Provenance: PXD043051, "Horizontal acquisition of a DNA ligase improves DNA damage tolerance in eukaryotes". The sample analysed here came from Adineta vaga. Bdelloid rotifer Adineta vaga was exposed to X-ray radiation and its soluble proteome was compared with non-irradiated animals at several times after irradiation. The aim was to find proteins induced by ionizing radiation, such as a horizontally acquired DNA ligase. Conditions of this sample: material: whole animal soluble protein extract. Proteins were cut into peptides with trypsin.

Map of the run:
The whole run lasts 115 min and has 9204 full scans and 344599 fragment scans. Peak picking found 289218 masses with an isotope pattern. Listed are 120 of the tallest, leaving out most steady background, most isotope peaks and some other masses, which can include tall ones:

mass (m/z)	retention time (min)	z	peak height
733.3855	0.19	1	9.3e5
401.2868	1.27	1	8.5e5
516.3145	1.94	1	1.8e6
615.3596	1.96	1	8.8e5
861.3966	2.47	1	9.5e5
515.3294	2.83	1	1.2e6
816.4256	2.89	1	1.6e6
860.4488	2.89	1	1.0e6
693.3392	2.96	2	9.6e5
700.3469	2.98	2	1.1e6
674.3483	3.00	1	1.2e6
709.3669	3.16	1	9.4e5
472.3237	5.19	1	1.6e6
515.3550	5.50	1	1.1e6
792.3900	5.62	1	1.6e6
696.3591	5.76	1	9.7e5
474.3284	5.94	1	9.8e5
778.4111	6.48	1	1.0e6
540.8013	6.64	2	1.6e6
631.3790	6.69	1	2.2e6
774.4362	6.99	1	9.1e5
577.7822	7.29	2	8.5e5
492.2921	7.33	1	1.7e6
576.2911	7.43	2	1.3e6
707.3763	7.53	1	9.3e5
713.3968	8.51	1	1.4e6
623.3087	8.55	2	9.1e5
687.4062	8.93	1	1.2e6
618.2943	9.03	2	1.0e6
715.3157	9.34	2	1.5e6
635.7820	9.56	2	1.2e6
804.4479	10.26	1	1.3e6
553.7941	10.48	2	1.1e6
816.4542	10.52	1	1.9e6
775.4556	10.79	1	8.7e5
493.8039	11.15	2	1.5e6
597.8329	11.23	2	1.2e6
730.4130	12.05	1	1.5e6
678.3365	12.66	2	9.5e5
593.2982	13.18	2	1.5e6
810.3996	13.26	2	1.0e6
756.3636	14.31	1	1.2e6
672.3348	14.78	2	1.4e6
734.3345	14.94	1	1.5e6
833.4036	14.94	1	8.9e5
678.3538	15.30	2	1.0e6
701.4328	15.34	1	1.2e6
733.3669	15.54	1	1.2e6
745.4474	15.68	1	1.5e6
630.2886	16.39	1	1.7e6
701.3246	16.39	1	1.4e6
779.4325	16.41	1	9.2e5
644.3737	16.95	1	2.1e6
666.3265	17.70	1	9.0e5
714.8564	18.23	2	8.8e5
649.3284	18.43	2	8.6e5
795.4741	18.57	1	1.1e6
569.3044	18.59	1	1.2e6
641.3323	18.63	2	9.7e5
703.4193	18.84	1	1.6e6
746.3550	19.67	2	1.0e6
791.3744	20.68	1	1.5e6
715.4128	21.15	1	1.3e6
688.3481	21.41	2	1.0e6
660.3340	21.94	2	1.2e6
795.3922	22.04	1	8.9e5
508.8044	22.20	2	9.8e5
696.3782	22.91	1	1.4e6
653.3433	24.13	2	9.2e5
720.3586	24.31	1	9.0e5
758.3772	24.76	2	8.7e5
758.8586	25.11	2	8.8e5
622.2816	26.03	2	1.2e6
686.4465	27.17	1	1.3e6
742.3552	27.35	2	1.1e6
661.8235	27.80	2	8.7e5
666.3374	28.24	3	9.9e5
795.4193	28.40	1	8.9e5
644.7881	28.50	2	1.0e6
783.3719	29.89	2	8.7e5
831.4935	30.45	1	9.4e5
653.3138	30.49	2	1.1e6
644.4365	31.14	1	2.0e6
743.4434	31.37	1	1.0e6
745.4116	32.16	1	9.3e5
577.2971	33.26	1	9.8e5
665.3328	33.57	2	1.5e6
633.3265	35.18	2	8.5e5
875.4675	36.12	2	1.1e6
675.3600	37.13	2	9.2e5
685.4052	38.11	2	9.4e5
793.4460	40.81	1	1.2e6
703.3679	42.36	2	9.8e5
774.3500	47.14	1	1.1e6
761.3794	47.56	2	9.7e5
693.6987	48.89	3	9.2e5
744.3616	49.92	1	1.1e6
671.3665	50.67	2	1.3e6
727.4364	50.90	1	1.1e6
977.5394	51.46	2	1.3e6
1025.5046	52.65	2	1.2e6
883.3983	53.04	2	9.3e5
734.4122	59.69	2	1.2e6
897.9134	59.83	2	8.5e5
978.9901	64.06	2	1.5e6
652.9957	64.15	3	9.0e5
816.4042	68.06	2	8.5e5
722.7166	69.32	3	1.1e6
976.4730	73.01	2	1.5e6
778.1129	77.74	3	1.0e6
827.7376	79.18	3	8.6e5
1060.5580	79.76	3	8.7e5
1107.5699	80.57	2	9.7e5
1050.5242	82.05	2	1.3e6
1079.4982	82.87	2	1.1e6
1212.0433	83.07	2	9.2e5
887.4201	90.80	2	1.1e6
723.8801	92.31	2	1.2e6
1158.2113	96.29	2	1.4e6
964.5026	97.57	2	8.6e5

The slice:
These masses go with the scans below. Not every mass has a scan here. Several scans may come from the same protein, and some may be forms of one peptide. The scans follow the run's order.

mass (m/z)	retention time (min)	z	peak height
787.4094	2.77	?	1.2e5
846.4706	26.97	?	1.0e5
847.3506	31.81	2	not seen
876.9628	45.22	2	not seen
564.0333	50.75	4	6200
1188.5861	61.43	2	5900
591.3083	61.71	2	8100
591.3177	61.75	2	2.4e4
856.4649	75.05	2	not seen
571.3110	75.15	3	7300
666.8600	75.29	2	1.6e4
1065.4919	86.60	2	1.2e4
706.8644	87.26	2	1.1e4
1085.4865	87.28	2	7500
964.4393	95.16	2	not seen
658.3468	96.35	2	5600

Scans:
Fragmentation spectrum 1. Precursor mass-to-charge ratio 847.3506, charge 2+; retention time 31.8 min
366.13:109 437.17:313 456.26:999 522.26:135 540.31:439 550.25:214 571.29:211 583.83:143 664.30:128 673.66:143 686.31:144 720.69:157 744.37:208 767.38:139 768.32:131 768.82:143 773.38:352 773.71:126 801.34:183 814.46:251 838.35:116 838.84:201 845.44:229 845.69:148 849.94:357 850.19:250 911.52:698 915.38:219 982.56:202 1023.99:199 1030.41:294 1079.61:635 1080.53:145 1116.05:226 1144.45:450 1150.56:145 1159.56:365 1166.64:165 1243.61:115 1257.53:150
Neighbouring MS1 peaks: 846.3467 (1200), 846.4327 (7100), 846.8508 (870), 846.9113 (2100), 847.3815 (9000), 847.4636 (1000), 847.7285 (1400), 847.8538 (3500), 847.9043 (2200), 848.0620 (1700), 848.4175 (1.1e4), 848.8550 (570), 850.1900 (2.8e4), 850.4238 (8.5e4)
ID: ASYDLNDNDDDPSPR
ID confidence: 99%
Next best: nothing close
From: P/Homo B domain-containing protein (EDS130_LOCUS12288, A0A814D267, Adineta ricciae)
Explained peaks: 366.13 internal SYD | 437.17 b4 | 456.26 y4 | 522.26 a5 | 550.25 b5 | 571.29 y5 | 664.30 b6 | 686.31 y6 | 768.32 y13++ | 768.82 y13++ isotope | 801.34 y7 | 838.35 parent-H2O++ | 838.84 parent-NH3++ | 915.38 y8 | 1030.41 y9 | 1144.45 y10 | 1257.53 y11

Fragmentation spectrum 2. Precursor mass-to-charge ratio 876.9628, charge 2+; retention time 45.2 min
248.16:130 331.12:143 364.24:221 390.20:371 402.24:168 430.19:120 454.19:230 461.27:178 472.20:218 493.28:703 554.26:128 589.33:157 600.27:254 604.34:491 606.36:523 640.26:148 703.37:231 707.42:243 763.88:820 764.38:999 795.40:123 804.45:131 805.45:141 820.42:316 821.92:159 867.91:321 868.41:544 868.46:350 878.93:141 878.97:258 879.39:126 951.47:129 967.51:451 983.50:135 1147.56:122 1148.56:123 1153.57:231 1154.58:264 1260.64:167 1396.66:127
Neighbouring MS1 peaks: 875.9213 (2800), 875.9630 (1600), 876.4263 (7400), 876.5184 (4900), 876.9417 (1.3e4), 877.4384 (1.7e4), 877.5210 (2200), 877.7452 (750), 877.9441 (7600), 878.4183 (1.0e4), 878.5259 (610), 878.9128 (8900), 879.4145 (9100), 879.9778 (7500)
ID: LLHELTDEVNQNVTK
ID confidence: 99%
Next best: nothing close
From: Phosphodiesterase (BJG266_LOCUS2983, A0A813QMS6, Adineta steineri)
Explained peaks: 248.16 y2 | 364.24 b3 | 461.27 y4 | 493.28 b4 | 589.33 y5 | 606.36 b5 | 703.37 y6 | 707.42 b6 | 763.88 y13++ | 764.38 y13++ isotope | 795.40 b14-NH3++ | 820.42 y14++ | 868.46 parent-NH3++ | 951.47 b8 | 1147.56 y10 | 1260.64 y11
Further peaks fit a co-eluting peptide: QDIDQGEYTVTINEK (2+, m/z 876.92): 390.20 y3 | 472.20 b4 | 600.27 b5 | 604.34 y5 | 804.45 y7 | 967.51 y8 | 1153.57 y10 | 1396.66 y12

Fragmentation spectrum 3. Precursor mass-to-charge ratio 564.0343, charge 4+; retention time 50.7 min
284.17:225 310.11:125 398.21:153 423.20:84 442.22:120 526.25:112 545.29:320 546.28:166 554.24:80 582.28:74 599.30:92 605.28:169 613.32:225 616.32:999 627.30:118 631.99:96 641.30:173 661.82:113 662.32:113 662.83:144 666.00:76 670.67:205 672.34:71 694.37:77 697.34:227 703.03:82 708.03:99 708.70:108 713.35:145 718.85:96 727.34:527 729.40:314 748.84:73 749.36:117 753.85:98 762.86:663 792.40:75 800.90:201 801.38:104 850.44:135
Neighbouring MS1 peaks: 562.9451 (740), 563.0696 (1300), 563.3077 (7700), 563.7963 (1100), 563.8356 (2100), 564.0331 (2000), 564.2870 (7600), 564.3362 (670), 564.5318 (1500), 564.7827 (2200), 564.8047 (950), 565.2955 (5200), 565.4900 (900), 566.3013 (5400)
ID: MLDGHVTDRVEAEAIAFNHK
ID confidence: 99%
Next best: nothing close
From: P/Homo B domain-containing protein (EDS130_LOCUS12288, A0A814D267, Adineta ricciae)
Explained peaks: 284.17 y2 | 310.11 internal DGH | 398.21 y3 | 423.20 internal LDGH | 442.22 b12+++ | 526.25 a5 | 545.29 y4 | 554.24 b5 | 599.30 y5-NH3 | 616.32 y5 | 627.30 b11++ | 631.99 y17+++ | 662.83 b12++ | 708.03 y19+++ | 727.34 b13++ | 729.40 y6 | 753.85 b14-H2O++ | 762.86 b14++ | 792.40 y14-NH3++ | 800.90 y14++ | 850.44 y15++

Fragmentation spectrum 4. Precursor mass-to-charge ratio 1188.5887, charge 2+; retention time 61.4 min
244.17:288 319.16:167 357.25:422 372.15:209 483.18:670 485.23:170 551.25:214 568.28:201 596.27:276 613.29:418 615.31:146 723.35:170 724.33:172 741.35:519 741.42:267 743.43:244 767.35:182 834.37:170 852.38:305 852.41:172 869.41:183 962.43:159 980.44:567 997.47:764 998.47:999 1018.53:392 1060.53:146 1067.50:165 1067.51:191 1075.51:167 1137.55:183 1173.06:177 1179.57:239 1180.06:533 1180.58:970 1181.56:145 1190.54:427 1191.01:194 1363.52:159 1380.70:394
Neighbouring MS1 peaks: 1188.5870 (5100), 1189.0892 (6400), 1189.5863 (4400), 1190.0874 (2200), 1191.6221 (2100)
ID: no peptide assigned

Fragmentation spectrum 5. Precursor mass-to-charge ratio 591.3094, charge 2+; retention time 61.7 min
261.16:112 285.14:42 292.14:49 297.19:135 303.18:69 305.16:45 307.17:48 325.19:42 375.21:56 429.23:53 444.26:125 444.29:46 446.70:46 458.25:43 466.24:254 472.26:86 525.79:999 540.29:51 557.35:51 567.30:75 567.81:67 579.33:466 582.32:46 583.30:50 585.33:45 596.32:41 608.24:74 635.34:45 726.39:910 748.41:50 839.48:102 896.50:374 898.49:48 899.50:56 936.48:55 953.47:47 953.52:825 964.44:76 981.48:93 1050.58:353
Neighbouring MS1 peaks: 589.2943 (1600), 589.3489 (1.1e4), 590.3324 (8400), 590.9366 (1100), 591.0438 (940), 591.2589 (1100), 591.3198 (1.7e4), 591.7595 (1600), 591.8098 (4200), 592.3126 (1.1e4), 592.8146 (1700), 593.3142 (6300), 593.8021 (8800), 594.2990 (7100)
ID: MPGGLFLYGAR
ID confidence: 99%
Next best: nothing close
From: Microbial-type PARG catalytic domain-containing protein (EDS130_LOCUS45723, A0A815WWA1, Adineta ricciae)
Explained peaks: 261.16 internal LF | 303.18 y3 | 375.21 internal GGLF | 466.24 y4 | 472.26 internal PGGLF | 525.79 y10++ | 579.33 y5 | 726.39 y6 | 839.48 y7 | 896.50 y8 | 953.52 y9 | 1050.58 y10

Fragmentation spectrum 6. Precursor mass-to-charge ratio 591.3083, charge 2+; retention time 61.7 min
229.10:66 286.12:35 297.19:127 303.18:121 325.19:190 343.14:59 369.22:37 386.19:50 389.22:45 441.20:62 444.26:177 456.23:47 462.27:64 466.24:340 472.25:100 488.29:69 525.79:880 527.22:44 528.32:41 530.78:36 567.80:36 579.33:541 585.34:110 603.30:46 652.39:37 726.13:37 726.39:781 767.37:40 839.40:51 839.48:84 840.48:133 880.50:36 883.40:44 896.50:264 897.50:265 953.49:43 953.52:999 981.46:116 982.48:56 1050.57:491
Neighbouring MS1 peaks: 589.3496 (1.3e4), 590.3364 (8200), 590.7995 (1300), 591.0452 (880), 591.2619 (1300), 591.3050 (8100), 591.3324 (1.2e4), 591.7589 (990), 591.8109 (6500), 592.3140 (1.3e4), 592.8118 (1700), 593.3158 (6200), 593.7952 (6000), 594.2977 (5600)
Same precursor as scan 5 and at about the same time. The peaks in common include that scan's y4, y5, y6, y7, y8, y9, y10 and y10++.
ID: MPGGLFLYGAR
ID confidence: 99%
Next best: nothing close
From: Microbial-type PARG catalytic domain-containing protein (EDS130_LOCUS45723, A0A815WWA1, Adineta ricciae)
Explained peaks: 229.10 b2 | 286.12 b3 | 303.18 y3 | 325.19 internal PGGL | 343.14 b4 | 456.23 b5 | 466.24 y4 | 472.25 internal PGGLF | 525.79 y10++ | 579.33 y5 | 585.34 internal PGGLFL | 603.30 b6 | 726.39 y6 | 839.48 y7 | 896.50 y8 | 897.50 y8 isotope | 953.52 y9 | 1050.57 y10

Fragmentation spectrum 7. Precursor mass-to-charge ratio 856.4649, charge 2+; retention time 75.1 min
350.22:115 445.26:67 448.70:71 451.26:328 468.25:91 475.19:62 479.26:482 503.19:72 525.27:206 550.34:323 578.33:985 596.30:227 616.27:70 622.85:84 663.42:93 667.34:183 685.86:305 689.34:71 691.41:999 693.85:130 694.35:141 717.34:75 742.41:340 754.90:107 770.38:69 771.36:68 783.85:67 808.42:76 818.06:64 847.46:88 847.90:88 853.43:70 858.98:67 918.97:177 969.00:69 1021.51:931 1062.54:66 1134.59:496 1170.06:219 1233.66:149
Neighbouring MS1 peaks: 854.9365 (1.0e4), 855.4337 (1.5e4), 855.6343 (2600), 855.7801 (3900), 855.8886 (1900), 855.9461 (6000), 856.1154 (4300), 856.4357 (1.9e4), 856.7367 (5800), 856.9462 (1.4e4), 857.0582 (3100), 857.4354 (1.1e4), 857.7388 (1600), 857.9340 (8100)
ID: LDLHVLPAWAAGYTGK
ID confidence: 99%
Next best: nothing close
From: P/Homo B domain-containing protein (EDS130_LOCUS12288, A0A814D267, Adineta ricciae)
Explained peaks: 350.22 internal LHV | 451.26 a4 | 468.25 y4 | 479.26 b4 | 525.27 y5 | 550.34 a5 | 578.33 b5 | 596.30 y6 | 622.85 b12++ | 663.42 a6 | 667.34 y7 | 685.86 y13++ | 691.41 b6 | 742.41 y14++ | 754.90 b14++ | 847.46 parent-H2O++ | 853.43 y8 | 1021.51 y10 | 1134.59 y11 | 1233.66 y12

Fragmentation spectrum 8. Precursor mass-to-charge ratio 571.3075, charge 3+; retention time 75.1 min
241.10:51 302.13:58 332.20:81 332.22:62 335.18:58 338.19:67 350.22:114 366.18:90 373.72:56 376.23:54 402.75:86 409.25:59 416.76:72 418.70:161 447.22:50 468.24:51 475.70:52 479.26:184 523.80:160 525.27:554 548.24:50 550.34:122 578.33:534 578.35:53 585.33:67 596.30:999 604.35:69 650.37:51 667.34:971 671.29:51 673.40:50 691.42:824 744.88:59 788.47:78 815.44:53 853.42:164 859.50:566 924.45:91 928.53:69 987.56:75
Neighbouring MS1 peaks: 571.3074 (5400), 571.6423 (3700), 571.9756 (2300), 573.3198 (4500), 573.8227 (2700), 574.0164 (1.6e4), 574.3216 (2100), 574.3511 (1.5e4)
Same neutral mass as scan 7, in a different charge state and at about the same time. The peaks in common include scan 7's b4, b5, b6, y4, y5, y6, y7 and y8.
ID: LDLHVLPAWAAGYTGK
ID confidence: 99%
Next best: nothing close
From: P/Homo B domain-containing protein (EDS130_LOCUS12288, A0A814D267, Adineta ricciae)
Explained peaks: 350.22 internal LHV | 418.70 y8-NH3++ | 468.24 y4 | 479.26 b4 | 525.27 y5 | 550.34 a5 | 578.33 b5 | 585.33 b11-H2O++ | 596.30 y6 | 667.34 y7 | 673.40 b6-H2O | 691.42 b6 | 788.47 b7 | 853.42 y8 | 859.50 b8 | 924.45 y9

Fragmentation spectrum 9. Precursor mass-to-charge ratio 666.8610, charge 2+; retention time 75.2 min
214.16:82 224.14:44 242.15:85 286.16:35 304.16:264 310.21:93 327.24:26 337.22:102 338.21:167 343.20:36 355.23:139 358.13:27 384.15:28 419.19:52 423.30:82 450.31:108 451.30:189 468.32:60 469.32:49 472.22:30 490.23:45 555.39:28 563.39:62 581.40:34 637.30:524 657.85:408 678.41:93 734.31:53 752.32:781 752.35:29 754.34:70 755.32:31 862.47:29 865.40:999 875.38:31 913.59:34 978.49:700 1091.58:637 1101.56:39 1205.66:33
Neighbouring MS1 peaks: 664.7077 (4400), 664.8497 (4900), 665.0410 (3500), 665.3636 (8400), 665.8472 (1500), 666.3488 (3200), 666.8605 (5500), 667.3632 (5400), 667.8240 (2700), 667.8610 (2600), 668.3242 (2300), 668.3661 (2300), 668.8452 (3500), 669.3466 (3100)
ID: QIIILDFADER
ID confidence: 99%
Next best: nothing close
From: Microbial-type PARG catalytic domain-containing protein (EDS130_LOCUS45723, A0A815WWA1, Adineta ricciae)
Explained peaks: 214.16 a2 | 224.14 b2-H2O | 242.15 b2 | 286.16 y2-H2O | 304.16 y2 | 327.24 a3 | 337.22 b3-H2O | 338.21 b3-NH3 | 355.23 b3 | 419.19 y3 | 450.31 b4-H2O | 451.30 b4-NH3 | 468.32 b4 | 472.22 y4-H2O | 490.23 y4 | 563.39 b5-H2O | 581.40 b5 | 637.30 y5 | 657.85 parent-H2O++ | 678.41 b6-H2O | 734.31 y6-H2O | 752.32 y6 | 865.40 y7 | 978.49 y8 | 1091.58 y9

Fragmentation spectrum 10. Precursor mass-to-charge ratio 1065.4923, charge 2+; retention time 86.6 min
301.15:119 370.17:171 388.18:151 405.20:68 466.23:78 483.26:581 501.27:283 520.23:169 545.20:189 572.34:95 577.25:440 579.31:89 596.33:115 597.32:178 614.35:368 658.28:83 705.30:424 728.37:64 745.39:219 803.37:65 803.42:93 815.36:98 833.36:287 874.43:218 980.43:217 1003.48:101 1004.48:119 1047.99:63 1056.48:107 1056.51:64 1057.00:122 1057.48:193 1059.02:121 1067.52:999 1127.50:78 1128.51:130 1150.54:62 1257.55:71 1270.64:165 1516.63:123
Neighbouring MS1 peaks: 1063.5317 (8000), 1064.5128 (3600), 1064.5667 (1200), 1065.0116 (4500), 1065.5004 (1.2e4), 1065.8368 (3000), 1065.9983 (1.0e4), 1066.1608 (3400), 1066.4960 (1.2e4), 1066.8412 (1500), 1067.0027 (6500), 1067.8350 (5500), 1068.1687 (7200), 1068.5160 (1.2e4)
ID: SNVSIIMEEFFQQGDEEK
ID confidence: 99%
Next best: nothing close
From: Phosphodiesterase (BJG266_LOCUS2983, A0A813QMS6, Adineta steineri)
Explained peaks: 301.15 b3 | 370.17 b4-H2O | 388.18 b4 | 405.20 y3 | 483.26 b5-H2O | 501.27 b5 | 520.23 y4 | 577.25 y5 | 596.33 b6-H2O | 597.32 b6-NH3 | 614.35 b6 | 705.30 y6 | 728.37 b7-NH3 | 745.39 b7 | 815.36 y13++ | 833.36 y7 | 874.43 b8 | 980.43 y8 | 1003.48 b9 | 1004.48 b9 isotope | 1056.48 parent-H2O++ | 1127.50 y9 | 1150.54 b10 | 1516.63 y12

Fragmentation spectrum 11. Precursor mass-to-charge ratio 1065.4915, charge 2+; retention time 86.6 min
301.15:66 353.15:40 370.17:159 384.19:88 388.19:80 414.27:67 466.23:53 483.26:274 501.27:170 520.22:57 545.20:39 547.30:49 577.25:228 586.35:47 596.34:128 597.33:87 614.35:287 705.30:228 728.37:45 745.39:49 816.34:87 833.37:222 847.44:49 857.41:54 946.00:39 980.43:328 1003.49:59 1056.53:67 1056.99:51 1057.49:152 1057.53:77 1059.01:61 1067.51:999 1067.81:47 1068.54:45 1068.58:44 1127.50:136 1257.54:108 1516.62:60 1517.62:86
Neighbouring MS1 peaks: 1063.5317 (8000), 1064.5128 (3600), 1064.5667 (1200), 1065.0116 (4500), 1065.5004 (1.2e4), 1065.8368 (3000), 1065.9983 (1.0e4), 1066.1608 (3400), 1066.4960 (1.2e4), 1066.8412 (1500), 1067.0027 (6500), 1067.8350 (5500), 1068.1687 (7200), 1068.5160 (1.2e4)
Same precursor as scan 10 and at about the same time. Recurring here: that scan's b9, y4, y5, y6, y7, y8, y9 and y12.
ID: SNVSIIMEEFFQQGDEEK
ID confidence: 99%
Next best: nothing close
From: Phosphodiesterase (BJG266_LOCUS2983, A0A813QMS6, Adineta steineri)
Explained peaks: 301.15 b3 | 370.17 b4-H2O | 388.19 b4 | 483.26 b5-H2O | 501.27 b5 | 520.22 y4 | 577.25 y5 | 586.35 a6 | 596.34 b6-H2O | 597.33 b6-NH3 | 614.35 b6 | 705.30 y6 | 728.37 b7-NH3 | 745.39 b7 | 816.34 y7-NH3 | 833.37 y7 | 857.41 b8-NH3 | 980.43 y8 | 1003.49 b9 | 1127.50 y9 | 1516.62 y12 | 1517.62 y12 isotope

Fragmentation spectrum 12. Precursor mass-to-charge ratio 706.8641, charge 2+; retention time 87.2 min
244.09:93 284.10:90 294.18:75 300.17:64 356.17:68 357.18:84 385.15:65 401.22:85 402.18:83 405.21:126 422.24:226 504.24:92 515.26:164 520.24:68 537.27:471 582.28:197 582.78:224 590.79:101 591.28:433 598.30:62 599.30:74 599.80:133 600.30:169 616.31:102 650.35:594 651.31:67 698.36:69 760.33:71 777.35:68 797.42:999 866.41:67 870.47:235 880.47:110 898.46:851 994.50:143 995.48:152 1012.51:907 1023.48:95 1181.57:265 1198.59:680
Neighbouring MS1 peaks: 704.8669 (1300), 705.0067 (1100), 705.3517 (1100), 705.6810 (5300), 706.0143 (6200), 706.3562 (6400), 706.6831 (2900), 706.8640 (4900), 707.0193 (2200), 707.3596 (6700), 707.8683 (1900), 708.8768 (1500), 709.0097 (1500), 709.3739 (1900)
ID: TLWNTFLDQFK
ID confidence: 99%
Next best: nothing close
From: Uncharacterized protein (JYZ213_LOCUS4950, A0A813SEZ4, Adineta steineri)
Explained peaks: 244.09 internal DQ | 294.18 y2 | 300.17 internal LW | 357.18 internal LDQ | 401.22 b3 | 402.18 internal WNT | 405.21 y3-NH3 | 422.24 y3 | 504.24 internal FLDQ | 515.26 b4 | 520.24 y4-NH3 | 537.27 y4 | 590.79 y9-H2O++ | 591.28 y9-NH3++ | 598.30 b5-H2O | 599.80 y9++ | 600.30 y9++ isotope | 616.31 b5 | 650.35 y5 | 797.42 y6 | 898.46 y7 | 994.50 y8-H2O | 995.48 y8-NH3 | 1012.51 y8 | 1181.57 y9-NH3 | 1198.59 y9

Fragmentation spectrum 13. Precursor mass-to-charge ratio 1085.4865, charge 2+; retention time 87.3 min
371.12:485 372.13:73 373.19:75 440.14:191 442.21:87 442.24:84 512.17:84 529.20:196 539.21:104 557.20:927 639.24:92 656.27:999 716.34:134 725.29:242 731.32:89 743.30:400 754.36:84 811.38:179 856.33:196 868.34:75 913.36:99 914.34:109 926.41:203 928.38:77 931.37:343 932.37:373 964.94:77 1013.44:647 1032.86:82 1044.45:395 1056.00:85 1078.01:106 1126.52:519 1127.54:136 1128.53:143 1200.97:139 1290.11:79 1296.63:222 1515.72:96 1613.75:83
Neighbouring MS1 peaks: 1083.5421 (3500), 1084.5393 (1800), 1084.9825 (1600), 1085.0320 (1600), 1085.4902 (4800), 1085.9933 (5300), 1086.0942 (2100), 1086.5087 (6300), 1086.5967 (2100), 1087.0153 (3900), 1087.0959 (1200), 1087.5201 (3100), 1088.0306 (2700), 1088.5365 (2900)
ID: unidentified

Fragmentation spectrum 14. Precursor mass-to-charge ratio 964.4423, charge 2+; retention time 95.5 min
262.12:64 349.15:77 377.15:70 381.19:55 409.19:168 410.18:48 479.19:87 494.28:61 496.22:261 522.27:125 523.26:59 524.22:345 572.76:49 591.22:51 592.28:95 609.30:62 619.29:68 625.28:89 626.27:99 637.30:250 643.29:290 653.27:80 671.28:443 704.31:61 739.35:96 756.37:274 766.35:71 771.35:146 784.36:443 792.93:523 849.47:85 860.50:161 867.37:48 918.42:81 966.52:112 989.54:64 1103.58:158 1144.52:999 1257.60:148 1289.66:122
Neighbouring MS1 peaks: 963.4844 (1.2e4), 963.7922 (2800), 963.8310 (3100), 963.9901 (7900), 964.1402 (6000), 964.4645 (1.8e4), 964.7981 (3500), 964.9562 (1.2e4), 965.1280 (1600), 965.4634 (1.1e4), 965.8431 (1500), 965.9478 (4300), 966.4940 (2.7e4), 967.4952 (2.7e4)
ID: FDGGFFIPEFGC(cam)LYMK
ID confidence: 90%
Next best: nothing close
From: Microbial-type PARG catalytic domain-containing protein (EDS130_LOCUS45723, A0A815WWA1, Adineta ricciae)
Explained peaks: 262.12 internal GGF | 377.15 b4 | 409.19 internal GGFF | 496.22 a5 | 524.22 b5 | 572.76 y9++ | 591.22 internal PEFGC(cam) | 643.29 a6 | 653.27 b6-H2O | 671.28 b6 | 756.37 a7 | 766.35 b7-H2O | 771.35 y6 | 784.36 b7 | 918.42 y7 | 1144.52 y9 | 1257.60 y10

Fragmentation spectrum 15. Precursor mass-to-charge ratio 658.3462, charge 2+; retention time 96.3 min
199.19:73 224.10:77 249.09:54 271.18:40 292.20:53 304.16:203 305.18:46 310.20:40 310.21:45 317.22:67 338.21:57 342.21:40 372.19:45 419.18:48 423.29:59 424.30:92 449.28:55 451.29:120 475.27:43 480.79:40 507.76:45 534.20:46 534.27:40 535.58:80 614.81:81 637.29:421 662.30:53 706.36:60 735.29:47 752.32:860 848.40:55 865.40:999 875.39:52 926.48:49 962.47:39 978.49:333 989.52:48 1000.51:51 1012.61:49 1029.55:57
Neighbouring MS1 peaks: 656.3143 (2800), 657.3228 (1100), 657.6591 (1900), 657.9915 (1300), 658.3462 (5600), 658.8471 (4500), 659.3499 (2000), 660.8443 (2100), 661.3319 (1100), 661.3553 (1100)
Relative to scan 9, this peptide measures about 17.03 Da lighter. Recurring here: scan 9's y2, y5, y6, y7 and y8. Moved by the same mass: scan 9's b3 to 338.21, b4 to 451.29.
ID: (pyro)-QIIILDFADER
ID confidence: 99%
Next best: nothing close
From: Microbial-type PARG catalytic domain-containing protein (EDS130_LOCUS45723, A0A815WWA1, Adineta ricciae)
Explained peaks: 304.16 y2 | 310.21 a3 | 338.21 b3 | 423.29 a4 | 451.29 b4 | 637.29 y5 | 735.29 y6-NH3 | 752.32 y6 | 865.40 y7 | 978.49 y8

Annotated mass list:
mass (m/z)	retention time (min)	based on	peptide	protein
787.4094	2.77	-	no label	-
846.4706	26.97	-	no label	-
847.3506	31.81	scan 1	ASYDLNDNDDDPSPR	P/Homo B domain-containing protein (A0A814D267)
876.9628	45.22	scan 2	LLHELTDEVNQNVTK	Phosphodiesterase (A0A813QMS6)
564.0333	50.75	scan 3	MLDGHVTDRVEAEAIAFNHK	P/Homo B domain-containing protein (A0A814D267)
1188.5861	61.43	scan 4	no label	-
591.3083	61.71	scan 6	MPGGLFLYGAR	Microbial-type PARG catalytic domain-containing protein (A0A815WWA1)
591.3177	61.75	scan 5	MPGGLFLYGAR	Microbial-type PARG catalytic domain-containing protein (A0A815WWA1)
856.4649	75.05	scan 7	LDLHVLPAWAAGYTGK	P/Homo B domain-containing protein (A0A814D267)
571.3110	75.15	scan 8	LDLHVLPAWAAGYTGK	P/Homo B domain-containing protein (A0A814D267)
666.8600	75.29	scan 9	QIIILDFADER	Microbial-type PARG catalytic domain-containing protein (A0A815WWA1)
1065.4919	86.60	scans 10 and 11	SNVSIIMEEFFQQGDEEK	Phosphodiesterase (A0A813QMS6)
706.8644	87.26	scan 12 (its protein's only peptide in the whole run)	TLWNTFLDQFK	Uncharacterized protein (A0A813SEZ4) (rests on one peptide)
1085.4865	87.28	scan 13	no label	-
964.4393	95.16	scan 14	FDGGFFIPEFGC(cam)LYMK	Microbial-type PARG catalytic domain-containing protein (A0A815WWA1)
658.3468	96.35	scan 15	(pyro)-QIIILDFADER	Microbial-type PARG catalytic domain-containing protein (A0A815WWA1)

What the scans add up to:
- Scans 1, 3, 7 and 8: 3 peptides of P/Homo B domain-containing protein (EDS130_LOCUS12288, A0A814D267, Adineta ricciae). These scans cover residues 157-172, 198-212 and 253-272 of its 693 residues.
- Scans 2, 10 and 11: 2 peptides of Phosphodiesterase (BJG266_LOCUS2983, A0A813QMS6, Adineta steineri). These scans cover residues 185-199 and 801-818 of its 918 residues.
- Scans 5, 6, 9, 14 and 15: 3 peptides of Microbial-type PARG catalytic domain-containing protein (EDS130_LOCUS45723, A0A815WWA1, Adineta ricciae). These scans cover residues 192-213 and 237-252 of its 392 residues.